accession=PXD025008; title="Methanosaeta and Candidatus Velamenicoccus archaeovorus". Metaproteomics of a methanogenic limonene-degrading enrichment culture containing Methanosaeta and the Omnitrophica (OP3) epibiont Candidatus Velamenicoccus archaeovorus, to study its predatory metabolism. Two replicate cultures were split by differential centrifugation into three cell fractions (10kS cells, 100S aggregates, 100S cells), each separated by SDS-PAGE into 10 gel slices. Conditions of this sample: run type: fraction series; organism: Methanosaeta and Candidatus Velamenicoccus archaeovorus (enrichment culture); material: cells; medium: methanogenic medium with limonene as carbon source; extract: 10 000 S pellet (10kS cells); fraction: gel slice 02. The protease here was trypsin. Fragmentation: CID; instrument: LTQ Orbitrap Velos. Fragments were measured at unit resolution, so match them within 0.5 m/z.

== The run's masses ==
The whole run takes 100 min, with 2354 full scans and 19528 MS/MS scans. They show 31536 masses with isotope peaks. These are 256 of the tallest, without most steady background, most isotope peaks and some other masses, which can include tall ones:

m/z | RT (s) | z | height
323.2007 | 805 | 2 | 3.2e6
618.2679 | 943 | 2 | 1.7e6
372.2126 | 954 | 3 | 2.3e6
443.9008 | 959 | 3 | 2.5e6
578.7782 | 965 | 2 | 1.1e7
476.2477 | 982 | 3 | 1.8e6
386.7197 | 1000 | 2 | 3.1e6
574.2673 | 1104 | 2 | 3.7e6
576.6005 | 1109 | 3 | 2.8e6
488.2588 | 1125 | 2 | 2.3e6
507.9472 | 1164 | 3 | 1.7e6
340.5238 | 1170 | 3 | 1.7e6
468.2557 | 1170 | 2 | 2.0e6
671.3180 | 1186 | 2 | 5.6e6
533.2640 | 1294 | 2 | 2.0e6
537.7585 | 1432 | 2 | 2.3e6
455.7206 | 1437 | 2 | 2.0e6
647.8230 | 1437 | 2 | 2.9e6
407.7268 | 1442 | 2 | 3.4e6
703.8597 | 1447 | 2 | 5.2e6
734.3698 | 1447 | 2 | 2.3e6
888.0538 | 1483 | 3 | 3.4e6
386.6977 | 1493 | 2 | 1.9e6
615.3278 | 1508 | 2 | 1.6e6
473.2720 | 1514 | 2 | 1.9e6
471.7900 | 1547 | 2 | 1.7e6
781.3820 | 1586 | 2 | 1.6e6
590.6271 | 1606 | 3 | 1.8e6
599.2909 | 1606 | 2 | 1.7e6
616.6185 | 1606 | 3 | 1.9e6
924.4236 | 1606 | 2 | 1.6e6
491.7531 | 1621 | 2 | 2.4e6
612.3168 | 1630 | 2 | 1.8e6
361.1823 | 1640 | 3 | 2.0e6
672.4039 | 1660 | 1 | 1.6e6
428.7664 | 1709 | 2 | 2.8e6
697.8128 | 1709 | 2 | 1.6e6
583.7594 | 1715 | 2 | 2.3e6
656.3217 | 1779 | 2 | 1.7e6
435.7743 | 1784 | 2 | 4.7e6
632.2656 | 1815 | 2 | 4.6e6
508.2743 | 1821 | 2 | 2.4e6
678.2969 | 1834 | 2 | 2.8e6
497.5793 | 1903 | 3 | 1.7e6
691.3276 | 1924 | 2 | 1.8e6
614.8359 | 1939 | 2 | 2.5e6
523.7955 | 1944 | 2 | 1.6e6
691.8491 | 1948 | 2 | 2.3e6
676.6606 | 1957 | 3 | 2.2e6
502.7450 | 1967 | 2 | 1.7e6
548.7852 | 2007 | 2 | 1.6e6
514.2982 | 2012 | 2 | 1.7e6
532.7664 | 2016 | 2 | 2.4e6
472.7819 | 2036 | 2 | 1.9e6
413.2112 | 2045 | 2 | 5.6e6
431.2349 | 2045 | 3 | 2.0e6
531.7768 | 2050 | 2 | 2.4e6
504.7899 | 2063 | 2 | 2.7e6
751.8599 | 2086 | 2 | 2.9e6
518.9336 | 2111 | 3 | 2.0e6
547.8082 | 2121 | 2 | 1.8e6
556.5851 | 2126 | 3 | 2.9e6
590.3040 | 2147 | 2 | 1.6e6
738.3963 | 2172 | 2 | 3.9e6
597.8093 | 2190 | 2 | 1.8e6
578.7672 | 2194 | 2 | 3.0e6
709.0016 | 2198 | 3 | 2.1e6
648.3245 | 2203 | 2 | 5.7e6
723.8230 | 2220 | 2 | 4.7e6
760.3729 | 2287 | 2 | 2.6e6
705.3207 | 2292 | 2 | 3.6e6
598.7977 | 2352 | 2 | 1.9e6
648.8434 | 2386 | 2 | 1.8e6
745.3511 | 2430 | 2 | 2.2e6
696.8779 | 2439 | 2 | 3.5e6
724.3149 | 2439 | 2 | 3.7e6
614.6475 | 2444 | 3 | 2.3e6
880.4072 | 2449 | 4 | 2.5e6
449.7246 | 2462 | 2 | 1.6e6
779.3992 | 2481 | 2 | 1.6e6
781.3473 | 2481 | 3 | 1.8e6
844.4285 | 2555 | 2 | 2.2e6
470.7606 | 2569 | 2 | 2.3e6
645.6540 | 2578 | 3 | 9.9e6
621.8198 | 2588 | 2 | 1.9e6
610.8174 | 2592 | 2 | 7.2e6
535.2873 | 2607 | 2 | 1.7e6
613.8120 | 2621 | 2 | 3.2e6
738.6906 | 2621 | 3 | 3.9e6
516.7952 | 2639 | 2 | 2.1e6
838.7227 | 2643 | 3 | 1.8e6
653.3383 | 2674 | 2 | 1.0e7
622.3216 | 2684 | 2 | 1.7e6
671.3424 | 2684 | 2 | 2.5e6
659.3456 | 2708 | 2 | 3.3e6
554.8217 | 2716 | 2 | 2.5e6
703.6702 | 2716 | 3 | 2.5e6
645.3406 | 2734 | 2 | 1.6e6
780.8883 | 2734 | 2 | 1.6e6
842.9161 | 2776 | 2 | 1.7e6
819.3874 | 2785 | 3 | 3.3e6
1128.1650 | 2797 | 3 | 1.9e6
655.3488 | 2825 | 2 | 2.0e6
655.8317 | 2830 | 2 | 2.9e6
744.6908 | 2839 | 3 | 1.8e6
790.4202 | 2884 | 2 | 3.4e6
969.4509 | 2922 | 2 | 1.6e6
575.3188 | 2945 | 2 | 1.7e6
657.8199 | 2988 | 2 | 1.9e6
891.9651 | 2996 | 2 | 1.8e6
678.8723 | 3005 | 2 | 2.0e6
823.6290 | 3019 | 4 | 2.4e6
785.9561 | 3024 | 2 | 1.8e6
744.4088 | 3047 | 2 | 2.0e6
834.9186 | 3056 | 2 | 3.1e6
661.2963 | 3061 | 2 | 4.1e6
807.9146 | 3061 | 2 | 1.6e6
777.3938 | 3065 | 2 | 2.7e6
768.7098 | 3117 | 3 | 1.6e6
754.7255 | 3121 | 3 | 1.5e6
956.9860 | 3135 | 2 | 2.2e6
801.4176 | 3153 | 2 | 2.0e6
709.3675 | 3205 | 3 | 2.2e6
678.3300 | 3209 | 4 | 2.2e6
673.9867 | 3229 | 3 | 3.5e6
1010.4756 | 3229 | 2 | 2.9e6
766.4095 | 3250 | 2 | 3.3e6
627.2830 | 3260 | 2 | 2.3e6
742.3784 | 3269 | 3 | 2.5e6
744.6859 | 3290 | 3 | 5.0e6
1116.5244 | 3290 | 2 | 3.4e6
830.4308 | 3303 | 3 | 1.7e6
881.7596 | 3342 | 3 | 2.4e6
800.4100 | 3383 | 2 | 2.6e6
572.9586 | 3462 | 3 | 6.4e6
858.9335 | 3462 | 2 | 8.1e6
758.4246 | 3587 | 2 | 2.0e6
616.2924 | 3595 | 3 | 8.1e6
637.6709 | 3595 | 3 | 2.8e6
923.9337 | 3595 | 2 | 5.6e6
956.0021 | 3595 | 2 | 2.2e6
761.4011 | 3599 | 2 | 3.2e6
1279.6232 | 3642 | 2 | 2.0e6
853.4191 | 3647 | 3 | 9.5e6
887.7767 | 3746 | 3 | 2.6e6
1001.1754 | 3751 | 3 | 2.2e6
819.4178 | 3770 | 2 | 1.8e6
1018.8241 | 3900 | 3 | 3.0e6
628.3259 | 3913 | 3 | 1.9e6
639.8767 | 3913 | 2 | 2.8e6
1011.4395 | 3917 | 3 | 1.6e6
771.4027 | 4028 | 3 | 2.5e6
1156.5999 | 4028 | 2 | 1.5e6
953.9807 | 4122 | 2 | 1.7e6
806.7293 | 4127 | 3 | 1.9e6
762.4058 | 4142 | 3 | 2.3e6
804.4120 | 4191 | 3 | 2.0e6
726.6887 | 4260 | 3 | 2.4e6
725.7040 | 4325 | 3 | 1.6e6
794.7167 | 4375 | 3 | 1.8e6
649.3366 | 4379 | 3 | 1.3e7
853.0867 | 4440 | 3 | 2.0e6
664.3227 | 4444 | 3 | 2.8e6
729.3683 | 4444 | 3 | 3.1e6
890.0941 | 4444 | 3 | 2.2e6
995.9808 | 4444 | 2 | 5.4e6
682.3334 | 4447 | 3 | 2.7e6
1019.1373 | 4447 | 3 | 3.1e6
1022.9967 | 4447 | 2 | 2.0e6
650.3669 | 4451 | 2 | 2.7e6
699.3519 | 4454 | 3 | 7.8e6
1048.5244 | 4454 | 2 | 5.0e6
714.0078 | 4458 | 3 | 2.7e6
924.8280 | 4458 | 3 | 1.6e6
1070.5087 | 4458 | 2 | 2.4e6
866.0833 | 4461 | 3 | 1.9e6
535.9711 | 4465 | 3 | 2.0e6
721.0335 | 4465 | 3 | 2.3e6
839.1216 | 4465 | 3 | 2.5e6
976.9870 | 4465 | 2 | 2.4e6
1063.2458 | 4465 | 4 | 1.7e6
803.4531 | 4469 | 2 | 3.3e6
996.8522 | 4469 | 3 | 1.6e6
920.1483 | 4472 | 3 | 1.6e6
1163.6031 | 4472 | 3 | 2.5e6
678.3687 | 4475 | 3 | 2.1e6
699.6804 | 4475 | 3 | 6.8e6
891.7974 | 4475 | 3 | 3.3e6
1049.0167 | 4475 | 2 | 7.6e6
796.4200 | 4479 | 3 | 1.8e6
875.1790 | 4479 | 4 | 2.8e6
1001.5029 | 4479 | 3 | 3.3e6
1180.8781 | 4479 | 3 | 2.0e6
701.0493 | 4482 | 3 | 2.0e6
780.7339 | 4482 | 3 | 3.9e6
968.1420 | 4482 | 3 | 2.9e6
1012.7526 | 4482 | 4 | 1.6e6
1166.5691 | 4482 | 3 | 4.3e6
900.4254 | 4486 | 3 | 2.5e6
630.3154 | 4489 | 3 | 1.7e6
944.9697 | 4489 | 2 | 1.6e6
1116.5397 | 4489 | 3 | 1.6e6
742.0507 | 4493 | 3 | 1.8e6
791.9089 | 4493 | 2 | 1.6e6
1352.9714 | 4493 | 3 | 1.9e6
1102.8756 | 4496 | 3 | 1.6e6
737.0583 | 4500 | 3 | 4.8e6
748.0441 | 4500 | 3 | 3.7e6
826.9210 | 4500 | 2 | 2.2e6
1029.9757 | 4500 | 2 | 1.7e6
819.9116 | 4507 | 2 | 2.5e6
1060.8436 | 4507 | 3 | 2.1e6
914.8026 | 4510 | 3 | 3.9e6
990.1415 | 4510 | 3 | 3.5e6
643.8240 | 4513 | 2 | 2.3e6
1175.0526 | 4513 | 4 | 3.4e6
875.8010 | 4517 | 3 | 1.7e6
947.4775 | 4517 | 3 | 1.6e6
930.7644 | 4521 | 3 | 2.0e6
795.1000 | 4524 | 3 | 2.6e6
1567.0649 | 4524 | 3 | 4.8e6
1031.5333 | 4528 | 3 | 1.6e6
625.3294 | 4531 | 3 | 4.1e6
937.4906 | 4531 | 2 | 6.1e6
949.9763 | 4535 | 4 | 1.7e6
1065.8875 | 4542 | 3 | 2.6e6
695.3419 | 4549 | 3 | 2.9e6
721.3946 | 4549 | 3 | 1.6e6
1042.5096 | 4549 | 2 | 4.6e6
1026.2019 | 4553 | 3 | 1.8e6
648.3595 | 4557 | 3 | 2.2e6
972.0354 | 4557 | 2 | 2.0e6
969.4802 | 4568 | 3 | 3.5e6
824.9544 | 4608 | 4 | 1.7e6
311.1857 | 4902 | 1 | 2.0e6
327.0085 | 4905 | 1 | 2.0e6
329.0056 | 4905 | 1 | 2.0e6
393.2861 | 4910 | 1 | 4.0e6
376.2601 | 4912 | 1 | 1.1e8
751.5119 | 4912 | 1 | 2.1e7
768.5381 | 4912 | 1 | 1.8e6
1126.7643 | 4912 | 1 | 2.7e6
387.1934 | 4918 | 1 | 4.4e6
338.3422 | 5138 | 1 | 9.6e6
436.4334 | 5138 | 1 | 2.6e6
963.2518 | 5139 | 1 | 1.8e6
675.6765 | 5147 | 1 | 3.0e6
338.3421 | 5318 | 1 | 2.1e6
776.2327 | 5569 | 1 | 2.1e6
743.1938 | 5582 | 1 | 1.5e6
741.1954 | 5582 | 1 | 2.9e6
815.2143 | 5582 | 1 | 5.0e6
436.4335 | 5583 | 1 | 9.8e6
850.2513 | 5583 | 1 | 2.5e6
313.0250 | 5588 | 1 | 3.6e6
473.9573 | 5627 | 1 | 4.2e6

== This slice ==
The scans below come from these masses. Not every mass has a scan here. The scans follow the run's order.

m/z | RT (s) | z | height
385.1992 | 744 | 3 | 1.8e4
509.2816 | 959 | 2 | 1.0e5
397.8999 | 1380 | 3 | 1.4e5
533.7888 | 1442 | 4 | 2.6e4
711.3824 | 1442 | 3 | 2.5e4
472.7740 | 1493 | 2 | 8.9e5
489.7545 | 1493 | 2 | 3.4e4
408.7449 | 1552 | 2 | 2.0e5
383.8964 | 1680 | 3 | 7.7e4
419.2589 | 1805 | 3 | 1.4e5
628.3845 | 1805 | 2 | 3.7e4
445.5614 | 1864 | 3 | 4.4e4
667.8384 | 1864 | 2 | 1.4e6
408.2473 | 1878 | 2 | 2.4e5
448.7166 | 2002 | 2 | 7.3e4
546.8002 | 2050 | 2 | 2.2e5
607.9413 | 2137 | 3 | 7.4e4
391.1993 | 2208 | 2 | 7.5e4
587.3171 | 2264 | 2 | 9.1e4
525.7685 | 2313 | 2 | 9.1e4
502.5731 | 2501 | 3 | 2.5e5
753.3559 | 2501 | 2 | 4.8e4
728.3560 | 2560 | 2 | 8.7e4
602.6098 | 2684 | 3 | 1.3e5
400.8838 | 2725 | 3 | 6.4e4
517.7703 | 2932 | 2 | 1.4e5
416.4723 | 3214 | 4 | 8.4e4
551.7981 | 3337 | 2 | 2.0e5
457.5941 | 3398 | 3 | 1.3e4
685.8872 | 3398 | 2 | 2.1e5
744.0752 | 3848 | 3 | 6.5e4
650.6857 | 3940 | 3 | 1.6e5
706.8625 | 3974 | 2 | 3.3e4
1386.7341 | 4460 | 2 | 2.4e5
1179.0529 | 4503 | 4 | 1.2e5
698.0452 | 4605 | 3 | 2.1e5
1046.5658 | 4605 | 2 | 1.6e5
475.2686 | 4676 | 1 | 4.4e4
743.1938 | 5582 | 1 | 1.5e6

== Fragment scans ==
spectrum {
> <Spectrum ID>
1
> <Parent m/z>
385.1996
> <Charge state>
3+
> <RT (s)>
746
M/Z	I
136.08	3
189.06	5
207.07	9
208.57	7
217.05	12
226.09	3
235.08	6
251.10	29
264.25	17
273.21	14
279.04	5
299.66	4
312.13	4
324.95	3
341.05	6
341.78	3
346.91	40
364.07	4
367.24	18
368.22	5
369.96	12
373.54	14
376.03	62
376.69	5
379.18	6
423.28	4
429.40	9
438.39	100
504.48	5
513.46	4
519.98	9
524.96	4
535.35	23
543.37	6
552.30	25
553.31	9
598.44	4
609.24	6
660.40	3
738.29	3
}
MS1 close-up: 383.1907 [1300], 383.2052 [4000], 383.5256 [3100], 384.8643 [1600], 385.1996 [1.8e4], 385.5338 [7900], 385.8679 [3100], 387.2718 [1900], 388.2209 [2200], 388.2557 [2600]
Fragment matches: y(4)++ 273.21; y(5) 660.40; y(7)++ 438.39; y(8)++ 519.98; y(8)+++ 346.91; b(2) 279.04; b(5) 609.24; b(6) 738.29; b(6)++ 369.96; b(8)++ 504.48; y(4)-H2O++ 264.25; y(7)-H2O++ 429.40; a(2) 251.10; imm. Y 136.08
ID: DYSKDEIRK, 0.99

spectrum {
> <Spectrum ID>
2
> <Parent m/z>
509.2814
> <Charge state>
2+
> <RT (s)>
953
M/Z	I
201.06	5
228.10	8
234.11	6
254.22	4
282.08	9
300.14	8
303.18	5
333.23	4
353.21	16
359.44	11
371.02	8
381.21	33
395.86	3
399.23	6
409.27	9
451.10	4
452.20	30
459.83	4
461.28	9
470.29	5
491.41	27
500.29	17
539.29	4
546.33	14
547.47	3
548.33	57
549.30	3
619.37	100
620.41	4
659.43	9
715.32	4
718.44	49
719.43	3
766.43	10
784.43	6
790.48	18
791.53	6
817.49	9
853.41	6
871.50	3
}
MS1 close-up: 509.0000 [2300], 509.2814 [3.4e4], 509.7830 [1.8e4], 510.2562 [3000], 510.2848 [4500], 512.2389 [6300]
Fragment matches: y(2) 234.11; y(3) 333.23; y(4) 461.28; y(5) 548.33; y(6) 619.37; y(7) 718.44; y(8) 817.49; y(8)++ 409.27; b(2) 201.06; b(3) 300.14; b(4) 399.23; b(5) 470.29; b(8) 784.43; b(3)-H2O 282.08; b(4)-H2O 381.21; b(5)-H2O 452.20; b(6)-H2O 539.29; b(8)-H2O 766.43; b(9)-H2O 853.41; precursor-H2O++ 500.29; y(5) M+1 549.30; y(6) M+1 620.41; y(7) M+1 719.43
ID: EAVVASQVSK, 0.99

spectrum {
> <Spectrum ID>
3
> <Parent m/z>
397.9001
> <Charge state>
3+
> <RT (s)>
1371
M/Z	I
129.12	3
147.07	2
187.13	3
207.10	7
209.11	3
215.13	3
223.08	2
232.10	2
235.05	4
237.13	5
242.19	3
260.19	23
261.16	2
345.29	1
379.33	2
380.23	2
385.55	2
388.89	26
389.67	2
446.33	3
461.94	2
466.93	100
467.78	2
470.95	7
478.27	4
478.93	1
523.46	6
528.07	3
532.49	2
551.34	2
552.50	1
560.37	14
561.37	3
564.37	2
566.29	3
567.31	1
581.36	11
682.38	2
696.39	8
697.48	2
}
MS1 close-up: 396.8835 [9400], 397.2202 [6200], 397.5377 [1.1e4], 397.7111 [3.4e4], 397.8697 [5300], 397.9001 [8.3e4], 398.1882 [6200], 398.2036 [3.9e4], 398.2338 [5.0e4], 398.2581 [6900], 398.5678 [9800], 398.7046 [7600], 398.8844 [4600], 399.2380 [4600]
Fragment matches: y(1) 147.07; y(2) 260.19; y(8)++ 478.27; y(9)++ 528.07; b(2) 237.13; b(5) 564.37; b(8)++ 466.93; b(9)++ 523.46; y(1)-H2O 129.12; y(2)-H2O 242.19; a(2) 209.11
ID: HVVIDRPDIK, 0.99

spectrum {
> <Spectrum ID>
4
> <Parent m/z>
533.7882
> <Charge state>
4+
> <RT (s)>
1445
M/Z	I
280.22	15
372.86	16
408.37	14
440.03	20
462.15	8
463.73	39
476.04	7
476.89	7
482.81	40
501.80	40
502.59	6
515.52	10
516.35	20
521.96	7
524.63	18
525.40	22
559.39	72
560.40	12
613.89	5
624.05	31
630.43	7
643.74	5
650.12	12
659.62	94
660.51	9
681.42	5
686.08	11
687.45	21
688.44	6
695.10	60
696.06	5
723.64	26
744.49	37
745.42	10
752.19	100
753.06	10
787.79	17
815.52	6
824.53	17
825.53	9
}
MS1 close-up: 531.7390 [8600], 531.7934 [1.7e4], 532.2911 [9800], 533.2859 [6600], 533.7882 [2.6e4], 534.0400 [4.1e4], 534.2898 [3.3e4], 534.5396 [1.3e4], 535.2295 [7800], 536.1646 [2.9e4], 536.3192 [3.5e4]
Fragment matches: y(5) 559.39; y(5)++ 280.22; y(6) 630.43; y(7) 687.45; y(8) 744.49; y(8)++ 372.86; y(9) 815.52; y(9)++ 408.37; b(12)++ 624.05; b(13)++ 659.62; b(13)+++ 440.03; b(14)++ 695.10; b(14)+++ 463.73; b(15)++ 723.64; b(15)+++ 482.81; b(16)++ 752.19; b(17)++ 787.79; b(17)+++ 525.40; b(14)-H2O++ 686.08; b(16)+++ or b(10)++ 501.80; y(5) M+1 560.40; y(7) M+1 688.44; y(8) M+1 745.42
ID: GKPVPLKPNADEAAGGAPSVEK, 0.90

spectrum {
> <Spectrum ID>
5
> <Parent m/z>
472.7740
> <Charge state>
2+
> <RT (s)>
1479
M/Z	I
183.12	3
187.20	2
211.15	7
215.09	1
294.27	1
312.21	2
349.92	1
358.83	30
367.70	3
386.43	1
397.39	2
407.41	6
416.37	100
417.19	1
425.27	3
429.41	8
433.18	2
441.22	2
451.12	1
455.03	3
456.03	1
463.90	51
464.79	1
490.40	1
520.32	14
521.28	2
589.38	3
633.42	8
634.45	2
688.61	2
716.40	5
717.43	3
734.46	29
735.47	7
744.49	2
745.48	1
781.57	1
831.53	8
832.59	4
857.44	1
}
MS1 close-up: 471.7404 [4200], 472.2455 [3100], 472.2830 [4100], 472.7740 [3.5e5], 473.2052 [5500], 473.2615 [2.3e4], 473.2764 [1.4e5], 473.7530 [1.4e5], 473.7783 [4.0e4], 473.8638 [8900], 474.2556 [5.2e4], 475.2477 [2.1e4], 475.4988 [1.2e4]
Fragment matches: y(5) 520.32; y(6) 633.42; y(7) 734.46; y(7)++ 367.70; y(8) 831.53; y(8)++ 416.37; b(2) 211.15; b(3) 312.21; b(4) 425.27; y(7)-H2O 716.40; y(7)-H2O++ 358.83; a(2) 183.12; precursor-H2O++ 463.90; y(5) M+1 521.28; y(6) M+1 634.45; y(7) M+1 735.47; y(8) M+1 832.59
ID: LPTLSNTAK, 0.99

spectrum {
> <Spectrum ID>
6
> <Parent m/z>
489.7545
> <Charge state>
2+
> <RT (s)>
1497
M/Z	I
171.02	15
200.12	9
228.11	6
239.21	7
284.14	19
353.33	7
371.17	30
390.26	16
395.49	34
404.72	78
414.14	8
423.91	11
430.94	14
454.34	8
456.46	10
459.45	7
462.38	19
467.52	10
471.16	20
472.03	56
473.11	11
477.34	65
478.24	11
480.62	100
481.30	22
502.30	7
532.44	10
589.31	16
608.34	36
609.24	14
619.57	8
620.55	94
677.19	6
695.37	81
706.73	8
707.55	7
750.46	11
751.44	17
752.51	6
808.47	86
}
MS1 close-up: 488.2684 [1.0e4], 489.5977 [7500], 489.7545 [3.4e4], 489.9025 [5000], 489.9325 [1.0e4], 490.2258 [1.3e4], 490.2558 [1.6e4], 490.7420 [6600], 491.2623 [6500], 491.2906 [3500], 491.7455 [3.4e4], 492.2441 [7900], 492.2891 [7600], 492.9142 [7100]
Fragment matches: y(3) 390.26; y(4) 477.34; y(4)++ 239.21; y(5) 608.34; y(6) 695.37; y(7) 808.47; y(7)++ 404.72; y(8)++ 454.34; b(2) 171.02; b(3) 284.14; b(4) 371.17; b(5) 502.30; b(6) 589.31; b(4)-H2O 353.33; precursor-H2O++ 480.62; y(4) M+1 478.24; y(5) M+1 609.24
ID: AVLSMSTNR, 0.99

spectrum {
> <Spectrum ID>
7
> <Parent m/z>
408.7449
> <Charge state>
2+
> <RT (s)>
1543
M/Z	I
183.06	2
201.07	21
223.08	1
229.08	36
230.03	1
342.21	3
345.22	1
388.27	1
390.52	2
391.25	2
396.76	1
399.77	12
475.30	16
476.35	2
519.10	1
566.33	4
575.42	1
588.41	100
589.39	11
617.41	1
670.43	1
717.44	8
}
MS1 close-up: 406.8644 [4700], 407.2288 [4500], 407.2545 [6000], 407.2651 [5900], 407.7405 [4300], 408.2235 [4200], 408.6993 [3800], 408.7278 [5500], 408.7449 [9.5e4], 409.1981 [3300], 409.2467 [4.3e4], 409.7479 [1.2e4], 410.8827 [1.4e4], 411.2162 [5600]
Fragment matches: y(3) 388.27; y(4) 475.30; y(5) 588.41; y(6) 717.44; b(2) 229.08; b(3) 342.21; b(6) 670.43; a(2) 201.07; precursor-H2O++ 399.77; y(4) M+1 476.35; y(5) M+1 589.39
ID: VEISQLK, 0.99

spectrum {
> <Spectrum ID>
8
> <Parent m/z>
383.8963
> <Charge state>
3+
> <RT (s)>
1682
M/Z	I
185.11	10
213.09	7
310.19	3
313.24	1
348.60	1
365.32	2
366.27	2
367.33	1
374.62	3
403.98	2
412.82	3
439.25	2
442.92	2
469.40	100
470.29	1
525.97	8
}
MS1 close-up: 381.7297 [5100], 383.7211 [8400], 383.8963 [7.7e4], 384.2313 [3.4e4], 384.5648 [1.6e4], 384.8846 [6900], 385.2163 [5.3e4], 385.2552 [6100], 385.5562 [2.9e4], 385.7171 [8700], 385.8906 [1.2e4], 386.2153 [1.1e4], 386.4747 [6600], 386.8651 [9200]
Fragment matches: y(7)++ 412.82; y(8)++ 469.40; y(9)++ 525.97; b(2) 213.09; b(7)++ 374.62; b(7)-H2O++ 365.32; a(2) 185.11
ID: VILQVGHVER, 0.99

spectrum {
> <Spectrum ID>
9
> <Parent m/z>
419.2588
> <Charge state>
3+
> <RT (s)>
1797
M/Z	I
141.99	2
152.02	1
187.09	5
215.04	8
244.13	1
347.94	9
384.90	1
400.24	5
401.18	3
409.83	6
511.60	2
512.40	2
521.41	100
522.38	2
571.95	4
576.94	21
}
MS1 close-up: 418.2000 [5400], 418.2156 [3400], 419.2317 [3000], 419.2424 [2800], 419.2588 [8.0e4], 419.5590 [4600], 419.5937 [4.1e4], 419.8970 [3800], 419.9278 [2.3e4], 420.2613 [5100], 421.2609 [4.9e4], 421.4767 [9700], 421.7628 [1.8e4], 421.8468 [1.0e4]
Fragment matches: y(9)++ 521.41; y(9)+++ 347.94; y(10)++ 571.95; b(2) 215.04; a(2) 187.09
ID: LTPVLLEQSKK, 0.60 / none of these, 0.40

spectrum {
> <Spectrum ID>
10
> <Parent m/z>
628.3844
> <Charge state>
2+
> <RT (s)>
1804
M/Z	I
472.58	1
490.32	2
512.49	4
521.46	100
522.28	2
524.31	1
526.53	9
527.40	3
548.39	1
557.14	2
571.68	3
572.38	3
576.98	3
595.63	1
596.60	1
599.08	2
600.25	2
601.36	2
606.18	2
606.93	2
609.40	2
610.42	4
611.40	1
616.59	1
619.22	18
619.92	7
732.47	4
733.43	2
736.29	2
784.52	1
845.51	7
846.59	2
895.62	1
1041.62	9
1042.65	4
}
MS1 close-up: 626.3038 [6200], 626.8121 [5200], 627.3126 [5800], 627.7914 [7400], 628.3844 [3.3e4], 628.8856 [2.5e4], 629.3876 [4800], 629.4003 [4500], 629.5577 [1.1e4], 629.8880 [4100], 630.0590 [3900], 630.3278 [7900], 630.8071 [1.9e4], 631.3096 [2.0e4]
Fragment matches: y(4) 490.32; y(6) 732.47; y(7) 845.51; y(9) 1041.62; y(9)++ 521.46; b(5) 524.31; a(6) 609.40; y(6) M+1 733.43; y(7) M+1 846.59; y(9) M+1 1042.65
ID: LTPVLLEQSKK, 0.99

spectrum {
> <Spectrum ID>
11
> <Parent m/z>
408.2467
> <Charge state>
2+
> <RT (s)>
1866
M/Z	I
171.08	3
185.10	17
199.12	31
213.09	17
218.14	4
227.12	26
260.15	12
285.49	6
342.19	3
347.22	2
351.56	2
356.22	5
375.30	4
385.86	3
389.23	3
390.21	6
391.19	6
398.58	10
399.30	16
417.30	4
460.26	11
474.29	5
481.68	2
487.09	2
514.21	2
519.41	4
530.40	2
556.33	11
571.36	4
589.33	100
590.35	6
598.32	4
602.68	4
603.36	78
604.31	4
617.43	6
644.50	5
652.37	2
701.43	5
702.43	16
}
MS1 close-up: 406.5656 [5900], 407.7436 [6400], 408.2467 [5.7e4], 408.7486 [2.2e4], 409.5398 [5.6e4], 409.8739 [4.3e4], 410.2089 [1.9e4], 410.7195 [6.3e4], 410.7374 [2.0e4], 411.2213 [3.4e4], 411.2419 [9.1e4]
Fragment matches: y(2) 218.14; y(3) 347.22; y(4) 460.26; y(5) 589.33; y(6) 702.43; b(2) 227.12; b(3) 356.22; b(5) 598.32; y(5)-H2O 571.36; a(2) 199.12; precursor-H2O++ 399.30; y(5) M+1 590.35
ID: LLEIEAK, 0.99

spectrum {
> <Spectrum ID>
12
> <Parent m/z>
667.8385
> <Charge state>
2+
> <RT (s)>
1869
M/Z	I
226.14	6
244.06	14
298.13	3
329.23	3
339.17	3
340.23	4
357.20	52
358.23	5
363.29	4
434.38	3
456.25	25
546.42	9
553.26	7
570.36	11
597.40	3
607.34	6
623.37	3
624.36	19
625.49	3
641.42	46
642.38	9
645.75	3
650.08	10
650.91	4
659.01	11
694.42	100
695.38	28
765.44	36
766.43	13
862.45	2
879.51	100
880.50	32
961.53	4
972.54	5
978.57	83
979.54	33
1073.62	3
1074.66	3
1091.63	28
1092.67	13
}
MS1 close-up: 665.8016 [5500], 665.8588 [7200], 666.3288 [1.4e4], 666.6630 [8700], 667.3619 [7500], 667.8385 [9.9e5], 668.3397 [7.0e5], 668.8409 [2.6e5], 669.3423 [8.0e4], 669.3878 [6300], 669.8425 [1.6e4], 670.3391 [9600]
Fragment matches: y(3) 363.29; y(4) 434.38; y(5) 597.40; y(6) 694.42; y(7) 765.44; y(8) 879.51; y(9) 978.57; y(10) 1091.63; y(10)++ 546.42; b(2) 244.06; b(3) 357.20; b(4) 456.25; b(5) 570.36; b(6) 641.42; b(9) 972.54; y(8)-NH3 862.45; y(9)-NH3 961.53; y(10)-NH3 1074.66; b(2)-H2O 226.14; b(3)-H2O 339.17; b(3)-NH3 340.23; b(5)-NH3 553.26; b(6)-H2O 623.37; b(6)-NH3 624.36; a(3) 329.23; precursor-H2O++ 659.01; b(3) M+1 358.23; b(6)-NH3 M+1 625.49; b(6) M+1 642.38; y(6) M+1 695.38; y(7) M+1 766.43; y(8) M+1 880.50; y(9) M+1 979.54; y(10) M+1 1092.67
ID: NEIVNAPYATSR, 0.99

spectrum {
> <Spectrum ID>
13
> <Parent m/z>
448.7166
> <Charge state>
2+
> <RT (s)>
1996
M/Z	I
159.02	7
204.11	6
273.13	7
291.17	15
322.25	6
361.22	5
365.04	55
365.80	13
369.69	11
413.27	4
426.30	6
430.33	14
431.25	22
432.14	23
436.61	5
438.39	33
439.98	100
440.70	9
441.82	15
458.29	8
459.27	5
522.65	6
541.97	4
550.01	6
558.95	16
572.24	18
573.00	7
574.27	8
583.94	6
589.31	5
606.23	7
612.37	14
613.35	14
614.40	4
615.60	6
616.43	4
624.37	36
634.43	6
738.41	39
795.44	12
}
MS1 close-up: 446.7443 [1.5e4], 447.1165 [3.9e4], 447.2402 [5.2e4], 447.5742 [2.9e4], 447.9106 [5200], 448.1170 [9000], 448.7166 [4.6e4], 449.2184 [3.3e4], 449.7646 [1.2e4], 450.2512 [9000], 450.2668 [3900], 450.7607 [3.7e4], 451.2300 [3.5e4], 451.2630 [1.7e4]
Fragment matches: y(2) 204.11; y(3) 291.17; y(4) 438.39; y(5) 624.37; y(6) 738.41; y(6)++ 369.69; y(7) 795.44; b(3) 273.13; b(4) 459.27; b(5)-NH3 589.31; a(4) 431.25; precursor-H2O++ 439.98; precursor-NH3++ 440.70
ID: TGNWFSGK, 0.99

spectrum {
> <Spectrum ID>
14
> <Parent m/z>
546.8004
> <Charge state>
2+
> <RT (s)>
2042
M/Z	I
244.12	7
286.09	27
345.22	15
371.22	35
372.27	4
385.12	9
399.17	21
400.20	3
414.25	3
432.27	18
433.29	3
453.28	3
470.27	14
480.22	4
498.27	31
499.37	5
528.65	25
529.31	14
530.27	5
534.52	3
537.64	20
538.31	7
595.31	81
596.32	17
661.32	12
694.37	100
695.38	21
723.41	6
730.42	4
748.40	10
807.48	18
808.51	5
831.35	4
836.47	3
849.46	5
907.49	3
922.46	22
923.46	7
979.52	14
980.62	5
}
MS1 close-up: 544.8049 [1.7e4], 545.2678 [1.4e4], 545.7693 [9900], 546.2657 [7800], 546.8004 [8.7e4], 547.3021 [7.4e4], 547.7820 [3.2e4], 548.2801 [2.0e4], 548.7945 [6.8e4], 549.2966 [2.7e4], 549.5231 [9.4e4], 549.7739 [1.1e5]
Fragment matches: y(2) 244.12; y(3) 345.22; y(4) 432.27; y(5) 595.31; y(6) 694.37; y(7) 807.48; y(8) 922.46; y(9) 979.52; b(3) 286.09; b(4) 399.17; b(5) 498.27; b(6) 661.32; b(7) 748.40; b(8) 849.46; y(4)-H2O 414.25; b(5)-H2O 480.22; b(7)-H2O 730.42; b(8)-H2O 831.35; a(4) 371.22; a(5) 470.27; precursor-H2O++ 537.64; b(4) M+1 400.20; y(4) M+1 433.29; b(5) M+1 499.37; y(5) M+1 596.32; y(6) M+1 695.38; y(7) M+1 808.51; y(8) M+1 923.46; y(9) M+1 980.62
ID: LGDIVYSTPK, 0.99

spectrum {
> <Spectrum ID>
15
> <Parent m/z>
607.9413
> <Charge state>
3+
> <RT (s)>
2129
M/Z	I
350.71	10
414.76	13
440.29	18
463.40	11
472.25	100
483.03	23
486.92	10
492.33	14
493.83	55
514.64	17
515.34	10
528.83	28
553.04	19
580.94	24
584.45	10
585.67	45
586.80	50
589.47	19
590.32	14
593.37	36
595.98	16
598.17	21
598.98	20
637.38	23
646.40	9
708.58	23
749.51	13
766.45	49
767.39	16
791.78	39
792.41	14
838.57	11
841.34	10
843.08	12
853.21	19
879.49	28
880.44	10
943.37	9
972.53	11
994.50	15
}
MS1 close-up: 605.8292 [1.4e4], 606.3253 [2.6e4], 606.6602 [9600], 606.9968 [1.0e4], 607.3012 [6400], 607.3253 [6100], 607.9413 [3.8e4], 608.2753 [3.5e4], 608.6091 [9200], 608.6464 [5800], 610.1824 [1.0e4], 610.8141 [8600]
Fragment matches: y(5) 637.38; y(6) 766.45; y(7) 879.49; y(7)++ 440.29; y(8) 994.50; y(13)++ 843.08; b(5)++ 350.71; b(6)++ 414.76; b(7) 943.37; b(7)++ 472.25; b(8)++ 528.83; b(9)++ 593.37; b(13)++ 838.57; b(7)-H2O++ 463.40; b(9)-H2O++ 584.45; y(6) M+1 767.39; y(7) M+1 880.44
ID: HYHDM[Oxidation]QDIEFTIEK, 0.99

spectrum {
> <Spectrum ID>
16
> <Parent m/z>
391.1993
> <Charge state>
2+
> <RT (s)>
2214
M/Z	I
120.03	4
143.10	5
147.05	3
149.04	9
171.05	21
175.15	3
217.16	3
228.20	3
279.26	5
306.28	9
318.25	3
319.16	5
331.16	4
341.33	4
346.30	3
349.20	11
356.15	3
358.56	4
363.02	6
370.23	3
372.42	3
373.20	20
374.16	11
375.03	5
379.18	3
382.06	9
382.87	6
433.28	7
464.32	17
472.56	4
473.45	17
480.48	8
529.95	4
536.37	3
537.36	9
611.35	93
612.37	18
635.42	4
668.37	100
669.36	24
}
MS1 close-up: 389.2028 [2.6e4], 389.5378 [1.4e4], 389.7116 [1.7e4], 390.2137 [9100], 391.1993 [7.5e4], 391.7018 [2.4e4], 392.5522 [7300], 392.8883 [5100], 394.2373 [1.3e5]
Fragment matches: y(1) 147.05; y(3) 349.20; y(4) 464.32; y(5) 611.35; y(5)++ 306.28; y(6) 668.37; b(2) 171.05; b(3) 318.25; b(4) 433.28; b(6) 635.42; y(3)-H2O 331.16; a(2) 143.10; precursor-H2O++ 382.06; y(5) M+1 612.37; y(6) M+1 669.36
ID: LGFDMAK, 0.99

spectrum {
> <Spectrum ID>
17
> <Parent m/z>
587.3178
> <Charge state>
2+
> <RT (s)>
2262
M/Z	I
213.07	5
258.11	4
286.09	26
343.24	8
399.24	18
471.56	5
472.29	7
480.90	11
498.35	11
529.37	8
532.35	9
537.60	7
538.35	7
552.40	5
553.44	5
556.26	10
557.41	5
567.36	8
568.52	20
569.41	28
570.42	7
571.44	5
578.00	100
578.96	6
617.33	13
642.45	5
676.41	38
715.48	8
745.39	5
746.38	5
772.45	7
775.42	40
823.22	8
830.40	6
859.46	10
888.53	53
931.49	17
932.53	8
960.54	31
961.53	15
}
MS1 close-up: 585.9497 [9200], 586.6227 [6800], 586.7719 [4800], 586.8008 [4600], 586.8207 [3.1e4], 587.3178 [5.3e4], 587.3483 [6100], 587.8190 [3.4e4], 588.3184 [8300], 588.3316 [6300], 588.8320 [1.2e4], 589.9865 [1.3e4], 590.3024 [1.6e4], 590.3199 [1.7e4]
Fragment matches: y(6) 532.35; y(8) 676.41; y(9) 775.42; y(10) 888.53; b(3) 399.24; b(4) 498.35; b(6) 642.45; b(5)-H2O 567.36; a(2) 258.11; b(2) or y(7)-H2O++ 286.09; precursor-H2O++ 578.00
ID: VWIVSGPSGSGK, 0.90

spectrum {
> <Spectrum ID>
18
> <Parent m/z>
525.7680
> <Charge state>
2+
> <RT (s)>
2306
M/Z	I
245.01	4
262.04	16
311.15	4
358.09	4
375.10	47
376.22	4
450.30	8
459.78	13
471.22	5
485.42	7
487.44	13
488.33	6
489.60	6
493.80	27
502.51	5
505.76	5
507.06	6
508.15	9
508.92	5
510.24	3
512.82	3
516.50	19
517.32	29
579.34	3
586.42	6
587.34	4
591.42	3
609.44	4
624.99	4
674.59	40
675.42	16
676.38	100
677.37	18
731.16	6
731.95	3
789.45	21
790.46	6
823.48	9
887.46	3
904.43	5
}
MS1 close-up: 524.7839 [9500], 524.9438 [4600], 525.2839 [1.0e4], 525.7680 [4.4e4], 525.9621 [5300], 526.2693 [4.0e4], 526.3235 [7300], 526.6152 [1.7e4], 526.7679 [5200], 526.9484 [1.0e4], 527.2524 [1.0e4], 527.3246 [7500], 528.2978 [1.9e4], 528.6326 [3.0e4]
Fragment matches: y(4) 450.30; y(5) 579.34; y(6) 676.38; y(7) 789.45; b(2) 262.04; b(3) 375.10; b(8) 904.43; b(2)-NH3 245.01; b(3)-NH3 358.09; b(8)-NH3 887.46; b(3) M+1 376.22; y(6) M+1 677.37; y(7) M+1 790.46
ID: M[Oxidation]NLPEFGVK, 0.99

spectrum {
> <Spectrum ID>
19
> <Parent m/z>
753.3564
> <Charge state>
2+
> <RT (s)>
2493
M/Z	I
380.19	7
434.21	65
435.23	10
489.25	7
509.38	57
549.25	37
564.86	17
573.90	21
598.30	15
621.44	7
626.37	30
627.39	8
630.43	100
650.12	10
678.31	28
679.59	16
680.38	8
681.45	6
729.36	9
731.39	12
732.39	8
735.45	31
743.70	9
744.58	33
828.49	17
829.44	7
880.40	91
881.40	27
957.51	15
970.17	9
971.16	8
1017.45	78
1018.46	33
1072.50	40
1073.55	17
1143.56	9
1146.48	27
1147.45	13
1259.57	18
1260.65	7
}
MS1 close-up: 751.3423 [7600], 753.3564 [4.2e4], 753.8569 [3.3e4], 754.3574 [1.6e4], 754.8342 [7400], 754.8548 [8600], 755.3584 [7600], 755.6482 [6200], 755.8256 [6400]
Fragment matches: y(4) 434.21; y(5) 549.25; y(6) 678.31; y(8) 880.40; y(9) 1017.45; y(9)++ 509.38; y(10) 1146.48; y(10)++ 573.90; y(11) 1259.57; y(11)++ 630.43; b(4) 489.25; b(5) 626.37; b(7) 828.49; b(8) 957.51; b(9) 1072.50; b(10) 1143.56; y(7)-H2O 731.39; y(10)-H2O++ 564.86; y(11)-H2O++ 621.44; a(5) 598.30; a(6) 729.36; precursor-H2O++ 744.58; y(4) M+1 435.23; b(5) M+1 627.39; b(7) M+1 829.44; y(8) M+1 881.40; y(9) M+1 1018.46; b(9) M+1 1073.55; y(10) M+1 1147.45; y(11) M+1 1260.65
ID: FVLEHMAEDASTR, 0.99

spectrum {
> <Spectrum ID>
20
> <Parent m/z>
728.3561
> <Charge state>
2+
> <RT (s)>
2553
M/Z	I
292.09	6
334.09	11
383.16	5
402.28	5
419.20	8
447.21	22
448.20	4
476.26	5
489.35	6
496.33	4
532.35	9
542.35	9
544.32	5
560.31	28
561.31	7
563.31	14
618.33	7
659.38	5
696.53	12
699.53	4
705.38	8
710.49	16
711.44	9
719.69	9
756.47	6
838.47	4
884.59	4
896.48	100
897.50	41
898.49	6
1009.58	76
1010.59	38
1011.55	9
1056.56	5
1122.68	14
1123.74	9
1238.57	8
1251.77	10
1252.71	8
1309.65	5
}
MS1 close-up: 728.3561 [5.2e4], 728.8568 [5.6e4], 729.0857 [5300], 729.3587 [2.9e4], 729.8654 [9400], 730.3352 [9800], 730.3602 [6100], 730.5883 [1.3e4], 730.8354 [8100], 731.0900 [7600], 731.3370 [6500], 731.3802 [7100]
Fragment matches: y(4) 402.28; y(5) 489.35; y(6) 618.33; y(8) 896.48; y(9) 1009.58; y(10) 1122.68; y(11) 1251.77; b(3) 334.09; b(4) 447.21; b(5) 560.31; b(7) 838.47; b(11) 1238.57; b(12) 1309.65; y(9)-H2O++ 496.33; b(5)-H2O 542.35; b(6)-H2O 705.38; a(4) 419.20; a(5) 532.35; precursor-H2O++ 719.69; b(4) M+1 448.20; b(5) M+1 561.31; y(8) M+1 897.50; y(9) M+1 1010.59; y(10) M+1 1123.74; y(11) M+1 1252.71
ID: GM[Oxidation]EIIYDESALAK, 0.99

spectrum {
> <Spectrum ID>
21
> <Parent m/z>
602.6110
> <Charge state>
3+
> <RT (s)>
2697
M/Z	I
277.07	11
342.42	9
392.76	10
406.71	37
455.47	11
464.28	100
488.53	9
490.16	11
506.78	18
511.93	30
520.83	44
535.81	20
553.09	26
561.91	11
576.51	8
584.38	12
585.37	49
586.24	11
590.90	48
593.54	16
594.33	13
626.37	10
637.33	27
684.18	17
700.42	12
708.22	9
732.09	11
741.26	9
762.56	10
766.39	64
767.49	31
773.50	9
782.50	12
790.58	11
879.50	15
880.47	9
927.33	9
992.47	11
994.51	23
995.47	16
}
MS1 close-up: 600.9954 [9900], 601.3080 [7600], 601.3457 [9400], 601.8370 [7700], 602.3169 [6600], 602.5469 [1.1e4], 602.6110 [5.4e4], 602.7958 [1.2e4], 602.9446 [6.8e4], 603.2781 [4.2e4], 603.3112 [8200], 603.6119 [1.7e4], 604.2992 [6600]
Relative to scan 15, the neutral mass is about 15.99 Da lighter. Shared peaks include scan 15's y(5), y(6), y(7) and y(8). Shifted by that mass, divided by the ion's charge: that scan's b(6)++ to 406.71, b(7) to 927.33, b(7)++ to 464.28, b(8)++ to 520.83, b(9)++ to 585.37.
Fragment matches: y(4) 490.16; y(5) 637.33; y(6) 766.39; y(7) 879.50; y(8) 994.51; y(9)++ 561.91; b(4)++ 277.07; b(5) 684.18; b(6)++ 406.71; b(7) 927.33; b(7)++ 464.28; b(8)++ 520.83; b(9)++ 585.37; b(8)-H2O++ 511.93; b(11)-H2O++ 700.42; y(6) M+1 767.49; y(7) M+1 880.47; y(8) M+1 995.47
ID: HYHDMQDIEFTIEK, 0.99

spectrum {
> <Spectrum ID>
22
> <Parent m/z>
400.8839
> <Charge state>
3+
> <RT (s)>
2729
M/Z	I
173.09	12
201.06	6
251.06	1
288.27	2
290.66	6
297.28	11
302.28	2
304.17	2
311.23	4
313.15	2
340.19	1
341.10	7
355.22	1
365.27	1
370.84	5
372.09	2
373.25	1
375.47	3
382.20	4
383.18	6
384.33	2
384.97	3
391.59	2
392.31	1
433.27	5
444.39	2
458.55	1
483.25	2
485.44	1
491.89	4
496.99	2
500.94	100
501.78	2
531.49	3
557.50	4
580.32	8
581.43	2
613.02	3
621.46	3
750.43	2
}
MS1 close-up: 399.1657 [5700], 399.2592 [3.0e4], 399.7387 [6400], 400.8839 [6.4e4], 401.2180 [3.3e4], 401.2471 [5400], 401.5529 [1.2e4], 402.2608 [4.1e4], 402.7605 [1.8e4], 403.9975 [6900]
Fragment matches: y(2) 304.17; y(4) 580.32; y(7)++ 444.39; y(8)++ 500.94; y(9)++ 557.50; b(2) 201.06; b(6) 621.46; b(6)++ 311.23; b(7)++ 384.97; y(8)-H2O++ 491.89; a(2) 173.09; y(4) M+1 581.43
ID: SLIHGIFEER, 0.99

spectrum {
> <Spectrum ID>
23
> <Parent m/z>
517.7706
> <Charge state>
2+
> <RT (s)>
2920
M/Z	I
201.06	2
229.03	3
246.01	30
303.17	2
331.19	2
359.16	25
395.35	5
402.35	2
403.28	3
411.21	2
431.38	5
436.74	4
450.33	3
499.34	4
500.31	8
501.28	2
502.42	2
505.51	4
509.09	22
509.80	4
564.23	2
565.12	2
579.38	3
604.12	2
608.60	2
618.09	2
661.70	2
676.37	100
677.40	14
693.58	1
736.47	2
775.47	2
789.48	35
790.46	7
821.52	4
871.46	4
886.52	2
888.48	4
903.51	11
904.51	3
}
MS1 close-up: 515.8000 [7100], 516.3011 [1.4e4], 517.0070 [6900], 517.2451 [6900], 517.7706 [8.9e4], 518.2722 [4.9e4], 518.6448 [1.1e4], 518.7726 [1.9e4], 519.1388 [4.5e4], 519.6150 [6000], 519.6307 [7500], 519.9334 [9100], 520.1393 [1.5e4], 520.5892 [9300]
Compared with scan 18, the neutral mass is about 15.99 Da lighter. Recurring here: scan 18's y(4), y(5), y(6) and y(7). Shifted by that mass: scan 18's b(3) to 359.16, b(8) to 888.48.
Fragment matches: y(4) 450.33; y(5) 579.38; y(6) 676.37; y(7) 789.48; y(7)++ 395.35; y(8) 903.51; b(3) 359.16; b(8) 888.48; b(2)-NH3 229.03; b(8)-NH3 871.46; a(3) 331.19; b(2) or y(2) 246.01; precursor-H2O++ 509.09; y(6) M+1 677.40; y(7) M+1 790.46; y(8) M+1 904.51
ID: MNLPEFGVK, 0.99

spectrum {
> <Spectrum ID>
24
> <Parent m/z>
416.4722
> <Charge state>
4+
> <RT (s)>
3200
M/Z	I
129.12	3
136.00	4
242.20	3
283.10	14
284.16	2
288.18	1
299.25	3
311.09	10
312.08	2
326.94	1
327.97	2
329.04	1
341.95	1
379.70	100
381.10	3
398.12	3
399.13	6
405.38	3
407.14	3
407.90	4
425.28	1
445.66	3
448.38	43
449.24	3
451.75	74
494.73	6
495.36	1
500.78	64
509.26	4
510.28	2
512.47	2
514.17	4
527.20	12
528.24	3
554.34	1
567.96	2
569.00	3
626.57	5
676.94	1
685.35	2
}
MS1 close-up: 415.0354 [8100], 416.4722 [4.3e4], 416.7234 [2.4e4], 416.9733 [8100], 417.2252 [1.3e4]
Fragment matches: y(7)++ 448.38; y(8)++ 512.47; y(9)++ 569.00; y(9)+++ 379.70; y(10)++ 626.57; y(11)+++ 451.75; y(12)+++ 500.78; b(2) 311.09; b(4) 527.20; b(4)-H2O 509.26; a(2) 283.10; b(4)-H2O M+1 510.28; b(4) M+1 528.24
ID: YFTDLKPIMEHIR, 0.99

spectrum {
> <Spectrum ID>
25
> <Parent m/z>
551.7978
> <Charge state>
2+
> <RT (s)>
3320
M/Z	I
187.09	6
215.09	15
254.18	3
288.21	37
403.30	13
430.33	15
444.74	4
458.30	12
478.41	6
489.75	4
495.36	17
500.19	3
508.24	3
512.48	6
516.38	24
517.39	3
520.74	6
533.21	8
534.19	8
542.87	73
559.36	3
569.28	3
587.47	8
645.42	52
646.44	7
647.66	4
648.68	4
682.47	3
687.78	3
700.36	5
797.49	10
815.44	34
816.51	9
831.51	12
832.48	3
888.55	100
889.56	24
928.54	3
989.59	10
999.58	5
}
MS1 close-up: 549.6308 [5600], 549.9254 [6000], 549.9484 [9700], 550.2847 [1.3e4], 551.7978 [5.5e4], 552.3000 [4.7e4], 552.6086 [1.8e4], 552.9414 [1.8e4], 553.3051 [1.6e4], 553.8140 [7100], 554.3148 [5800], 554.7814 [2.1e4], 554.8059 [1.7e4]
Fragment matches: y(2) 288.21; y(3) 403.30; y(4) 516.38; y(5) 645.42; y(6) 831.51; y(7) 888.55; y(7)++ 444.74; y(8) 989.59; y(8)++ 495.36; b(2) 215.09; b(4) 458.30; b(5) 587.47; b(6) 700.36; b(7) 815.44; b(8) 928.54; b(3)-H2O 254.18; b(5)-H2O 569.28; b(6)-H2O 682.47; b(7)-H2O 797.49; a(2) 187.09; a(4) 430.33; a(5) 559.36; precursor-H2O++ 542.87; y(4) M+1 517.39; y(5) M+1 646.44; b(7) M+1 816.51; y(6) M+1 832.48; y(7) M+1 889.56
ID: LTGWELDIR, 0.99

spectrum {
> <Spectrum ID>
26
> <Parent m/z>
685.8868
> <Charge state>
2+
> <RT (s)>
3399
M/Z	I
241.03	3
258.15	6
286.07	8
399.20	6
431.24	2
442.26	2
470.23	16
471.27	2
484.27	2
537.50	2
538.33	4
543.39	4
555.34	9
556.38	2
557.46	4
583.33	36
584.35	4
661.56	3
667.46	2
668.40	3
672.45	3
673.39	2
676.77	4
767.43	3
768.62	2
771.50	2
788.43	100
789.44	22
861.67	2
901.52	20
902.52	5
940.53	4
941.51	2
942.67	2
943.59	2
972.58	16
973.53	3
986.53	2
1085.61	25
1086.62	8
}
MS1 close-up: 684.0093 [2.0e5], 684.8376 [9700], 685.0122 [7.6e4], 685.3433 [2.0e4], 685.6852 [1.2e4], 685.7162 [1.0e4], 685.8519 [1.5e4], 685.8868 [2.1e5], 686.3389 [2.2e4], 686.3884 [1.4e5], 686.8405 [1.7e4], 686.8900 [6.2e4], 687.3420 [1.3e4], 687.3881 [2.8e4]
Fragment matches: y(7) 788.43; y(8) 901.52; y(9) 972.58; y(10) 1085.61; y(10)++ 543.39; b(2) 286.07; b(3) 399.20; b(4) 470.23; b(5) 583.33; a(2) 258.15; a(4) 442.26; a(5) 555.34; precursor-H2O++ 676.77; b(4) M+1 471.27; b(5) M+1 584.35; y(7) M+1 789.44; y(8) M+1 902.52; y(9) M+1 973.53; y(10) M+1 1086.62
ID: WVLAIPEQSSIK, 0.90

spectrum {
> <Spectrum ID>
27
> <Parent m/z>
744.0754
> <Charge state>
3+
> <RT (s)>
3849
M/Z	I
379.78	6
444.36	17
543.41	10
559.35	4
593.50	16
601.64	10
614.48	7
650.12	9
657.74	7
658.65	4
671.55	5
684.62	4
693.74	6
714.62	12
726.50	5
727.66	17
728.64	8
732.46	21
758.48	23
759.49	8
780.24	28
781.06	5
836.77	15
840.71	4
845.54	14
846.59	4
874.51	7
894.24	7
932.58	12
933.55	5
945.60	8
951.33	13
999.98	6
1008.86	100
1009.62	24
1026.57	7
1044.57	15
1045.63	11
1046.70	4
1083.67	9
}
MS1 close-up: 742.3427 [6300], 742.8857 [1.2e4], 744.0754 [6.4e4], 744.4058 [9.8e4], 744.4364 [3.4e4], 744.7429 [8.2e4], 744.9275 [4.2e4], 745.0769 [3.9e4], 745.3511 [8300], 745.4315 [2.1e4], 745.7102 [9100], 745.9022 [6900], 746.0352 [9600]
Fragment matches: -
ID: unknown

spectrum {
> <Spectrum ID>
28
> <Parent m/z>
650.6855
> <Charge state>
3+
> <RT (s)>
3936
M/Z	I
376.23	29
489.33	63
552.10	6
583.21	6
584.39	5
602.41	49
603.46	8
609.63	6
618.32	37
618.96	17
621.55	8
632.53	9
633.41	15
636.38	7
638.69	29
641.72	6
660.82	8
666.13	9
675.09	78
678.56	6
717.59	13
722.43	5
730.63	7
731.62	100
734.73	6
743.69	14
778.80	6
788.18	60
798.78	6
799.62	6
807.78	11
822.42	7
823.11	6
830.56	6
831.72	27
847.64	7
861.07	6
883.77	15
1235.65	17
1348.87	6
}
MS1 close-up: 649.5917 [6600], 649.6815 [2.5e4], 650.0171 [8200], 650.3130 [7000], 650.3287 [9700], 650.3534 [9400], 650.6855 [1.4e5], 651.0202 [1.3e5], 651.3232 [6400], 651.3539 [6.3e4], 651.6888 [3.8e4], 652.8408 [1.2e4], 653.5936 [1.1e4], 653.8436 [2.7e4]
Fragment matches: y(3) 376.23; y(4) 489.33; y(5) 602.41; y(7) 830.56; y(15)++ 883.77; b(8) 847.64; b(11) 1235.65; b(11)++ 618.32; b(12) 1348.87; b(12)++ 675.09; b(13)++ 731.62; b(14)++ 788.18; b(15)++ 831.72; b(13)-H2O++ 722.43; b(15)-H2O++ 822.42; b(12)-H2O++ or y(11)++ 666.13; y(5) M+1 603.46
ID: IALSHPEVWSDILLSNR, 0.99

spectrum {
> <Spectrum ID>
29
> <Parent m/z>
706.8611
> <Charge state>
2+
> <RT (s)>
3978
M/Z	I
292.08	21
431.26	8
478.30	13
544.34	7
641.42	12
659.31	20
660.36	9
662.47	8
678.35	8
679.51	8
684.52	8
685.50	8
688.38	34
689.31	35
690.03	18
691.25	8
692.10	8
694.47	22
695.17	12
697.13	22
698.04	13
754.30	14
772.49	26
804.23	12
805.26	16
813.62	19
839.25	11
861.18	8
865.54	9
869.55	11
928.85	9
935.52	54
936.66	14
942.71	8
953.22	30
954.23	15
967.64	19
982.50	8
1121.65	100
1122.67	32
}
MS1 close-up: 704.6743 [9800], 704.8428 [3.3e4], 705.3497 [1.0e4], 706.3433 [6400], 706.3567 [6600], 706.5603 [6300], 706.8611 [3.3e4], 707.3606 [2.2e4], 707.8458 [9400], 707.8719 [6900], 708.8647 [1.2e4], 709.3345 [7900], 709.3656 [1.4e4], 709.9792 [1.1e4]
Fragment matches: y(4) 431.26; y(5) 544.34; y(6) 659.31; y(7) 772.49; y(8) 935.52; y(9) 1121.65; b(2) 292.08; b(3) 478.30; b(5) 754.30; b(6) 869.55; b(7) 982.50; b(4) or y(6)-H2O 641.42; y(6) M+1 660.36; y(8) M+1 936.66; y(9) M+1 1122.67
ID: YQWYIDLGINK, 0.99

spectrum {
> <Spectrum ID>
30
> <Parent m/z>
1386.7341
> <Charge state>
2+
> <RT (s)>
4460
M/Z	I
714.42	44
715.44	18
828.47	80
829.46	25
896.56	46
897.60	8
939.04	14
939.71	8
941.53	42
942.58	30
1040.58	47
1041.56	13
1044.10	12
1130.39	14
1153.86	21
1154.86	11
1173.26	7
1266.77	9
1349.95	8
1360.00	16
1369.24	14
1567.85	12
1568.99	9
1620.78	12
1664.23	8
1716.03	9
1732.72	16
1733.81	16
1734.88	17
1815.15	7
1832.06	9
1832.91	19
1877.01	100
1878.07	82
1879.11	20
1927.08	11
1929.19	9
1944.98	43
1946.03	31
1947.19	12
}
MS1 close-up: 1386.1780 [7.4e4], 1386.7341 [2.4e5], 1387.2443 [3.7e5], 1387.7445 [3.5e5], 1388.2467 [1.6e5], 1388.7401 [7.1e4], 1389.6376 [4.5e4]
Fragment matches: y(7) 714.42; y(8) 828.47; y(9) 941.53; y(10) 1040.58; y(11) 1153.86; y(12) 1266.77; y(15) 1567.85; y(18) 1877.01; y(18)++ 939.04; y(20)++ 1044.10; y(22)++ 1130.39; b(9) 896.56; b(18) 1832.06; b(19) 1944.98; b(19)-H2O 1927.08; y(7) M+1 715.44; y(8) M+1 829.46; b(9) M+1 897.60; y(9) M+1 942.58; y(10) M+1 1041.56; y(11) M+1 1154.86; y(15) M+1 1568.99; y(18) M+1 1878.07; b(19) M+1 1946.03
ID: VALTEGDPLPPDATELLVINPGSLNAR, 0.90

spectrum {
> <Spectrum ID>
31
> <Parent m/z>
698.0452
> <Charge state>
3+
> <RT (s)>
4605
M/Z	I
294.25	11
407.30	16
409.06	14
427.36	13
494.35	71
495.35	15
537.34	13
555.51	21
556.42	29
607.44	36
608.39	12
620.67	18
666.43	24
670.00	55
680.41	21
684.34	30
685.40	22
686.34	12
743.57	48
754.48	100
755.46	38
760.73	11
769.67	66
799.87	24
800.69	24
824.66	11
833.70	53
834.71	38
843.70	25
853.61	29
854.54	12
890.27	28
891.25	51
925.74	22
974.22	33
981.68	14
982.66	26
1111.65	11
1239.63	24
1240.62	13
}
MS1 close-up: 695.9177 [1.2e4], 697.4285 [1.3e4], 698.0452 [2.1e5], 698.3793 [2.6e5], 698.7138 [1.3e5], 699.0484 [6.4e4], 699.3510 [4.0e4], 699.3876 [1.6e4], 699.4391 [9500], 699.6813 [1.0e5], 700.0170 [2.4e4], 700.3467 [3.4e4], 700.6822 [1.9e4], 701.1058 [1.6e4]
Fragment matches: y(2) 294.25; y(3) 407.30; y(4) 494.35; y(5) 607.44; y(6) 754.48; y(7) 853.61; y(8) 982.66; y(9) 1111.65; y(13)++ 769.67; y(14)++ 833.70; y(15)++ 890.27; y(16)++ 925.74; b(5) 555.51; b(6) 684.34; b(9) 981.68; b(11) 1239.63; b(11)++ 620.67; b(12)++ 670.00; b(13)++ 743.57; b(14)++ 799.87; b(15)++ 843.70; y(14)-H2O++ 824.66; b(5)-H2O 537.34; b(6)-H2O 666.43; b(16)-H2O++ 891.25; b(4) or y(7)++ 427.36; y(4) M+1 495.35; y(5) M+1 608.39; y(6) M+1 755.46; y(7) M+1 854.54; b(11) M+1 1240.62
ID: ELALQEPSLEEVFLSLFK, 0.99

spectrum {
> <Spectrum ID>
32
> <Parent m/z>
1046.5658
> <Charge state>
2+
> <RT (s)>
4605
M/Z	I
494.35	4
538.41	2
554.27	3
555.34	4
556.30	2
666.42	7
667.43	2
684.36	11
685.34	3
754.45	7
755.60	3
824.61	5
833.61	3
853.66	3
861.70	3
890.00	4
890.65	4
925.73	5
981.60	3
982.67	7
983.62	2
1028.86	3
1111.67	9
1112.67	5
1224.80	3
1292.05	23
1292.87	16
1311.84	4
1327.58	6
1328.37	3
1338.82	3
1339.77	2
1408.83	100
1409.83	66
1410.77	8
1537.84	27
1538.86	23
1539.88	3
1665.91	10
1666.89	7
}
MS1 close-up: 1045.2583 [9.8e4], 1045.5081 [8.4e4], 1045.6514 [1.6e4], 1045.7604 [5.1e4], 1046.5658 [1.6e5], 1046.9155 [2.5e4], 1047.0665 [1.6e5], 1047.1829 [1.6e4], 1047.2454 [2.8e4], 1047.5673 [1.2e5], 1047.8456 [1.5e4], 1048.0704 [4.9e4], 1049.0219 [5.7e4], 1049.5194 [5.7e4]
The same neutral mass as scan 31, in a different charge state and at about the same time. The peaks in common include that scan's y(4), y(6), y(7), y(8), y(9), y(14)++, y(15)++ and y(16)++.
Fragment matches: y(4) 494.35; y(6) 754.45; y(7) 853.66; y(8) 982.67; y(9) 1111.67; y(10) 1224.80; y(11) 1311.84; y(12) 1408.83; y(13) 1537.84; y(14) 1665.91; y(14)++ 833.61; y(15)++ 890.00; y(16)++ 925.73; b(5) 555.34; b(6) 684.36; b(9) 981.60; b(12) 1338.82; y(14)-H2O++ 824.61; b(5)-NH3 538.41; b(6)-H2O 666.42; b(6) M+1 685.34; y(6) M+1 755.60; y(8) M+1 983.62; y(9) M+1 1112.67; b(12) M+1 1339.77; y(12) M+1 1409.83; y(13) M+1 1538.86; y(14) M+1 1666.89
ID: ELALQEPSLEEVFLSLFK, 0.99

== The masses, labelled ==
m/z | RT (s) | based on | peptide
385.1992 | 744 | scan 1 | DYSKDEIRK
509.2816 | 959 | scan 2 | EAVVASQVSK
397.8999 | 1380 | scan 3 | HVVIDRPDIK
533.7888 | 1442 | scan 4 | GKPVPLKPNADEAAGGAPSVEK
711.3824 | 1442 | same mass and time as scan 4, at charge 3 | GKPVPLKPNADEAAGGAPSVEK
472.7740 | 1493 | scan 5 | LPTLSNTAK
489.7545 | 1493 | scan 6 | AVLSMSTNR
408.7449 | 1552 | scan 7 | VEISQLK
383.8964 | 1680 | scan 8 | VILQVGHVER
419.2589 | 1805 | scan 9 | LTPVLLEQSKK (uncertain)
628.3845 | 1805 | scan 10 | LTPVLLEQSKK
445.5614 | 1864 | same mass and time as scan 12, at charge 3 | NEIVNAPYATSR
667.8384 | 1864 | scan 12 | NEIVNAPYATSR
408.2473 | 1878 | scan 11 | LLEIEAK
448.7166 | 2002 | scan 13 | TGNWFSGK
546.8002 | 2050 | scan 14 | LGDIVYSTPK
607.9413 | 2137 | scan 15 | HYHDM[Oxidation]QDIEFTIEK
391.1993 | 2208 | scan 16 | LGFDMAK
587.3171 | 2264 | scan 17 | VWIVSGPSGSGK
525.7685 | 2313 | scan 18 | M[Oxidation]NLPEFGVK
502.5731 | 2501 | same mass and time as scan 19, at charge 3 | FVLEHMAEDASTR
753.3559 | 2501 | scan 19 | FVLEHMAEDASTR
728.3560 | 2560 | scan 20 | GM[Oxidation]EIIYDESALAK
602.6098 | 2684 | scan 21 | HYHDMQDIEFTIEK
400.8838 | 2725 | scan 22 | SLIHGIFEER
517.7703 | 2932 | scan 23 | MNLPEFGVK
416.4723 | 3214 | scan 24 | YFTDLKPIMEHIR
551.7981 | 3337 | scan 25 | LTGWELDIR
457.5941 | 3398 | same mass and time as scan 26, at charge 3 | WVLAIPEQSSIK
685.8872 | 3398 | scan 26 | WVLAIPEQSSIK
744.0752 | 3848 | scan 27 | no label
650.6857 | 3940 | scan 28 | IALSHPEVWSDILLSNR
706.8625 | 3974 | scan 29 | YQWYIDLGINK
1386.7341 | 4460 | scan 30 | VALTEGDPLPPDATELLVINPGSLNAR
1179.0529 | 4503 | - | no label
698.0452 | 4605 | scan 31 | ELALQEPSLEEVFLSLFK
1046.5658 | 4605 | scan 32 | ELALQEPSLEEVFLSLFK
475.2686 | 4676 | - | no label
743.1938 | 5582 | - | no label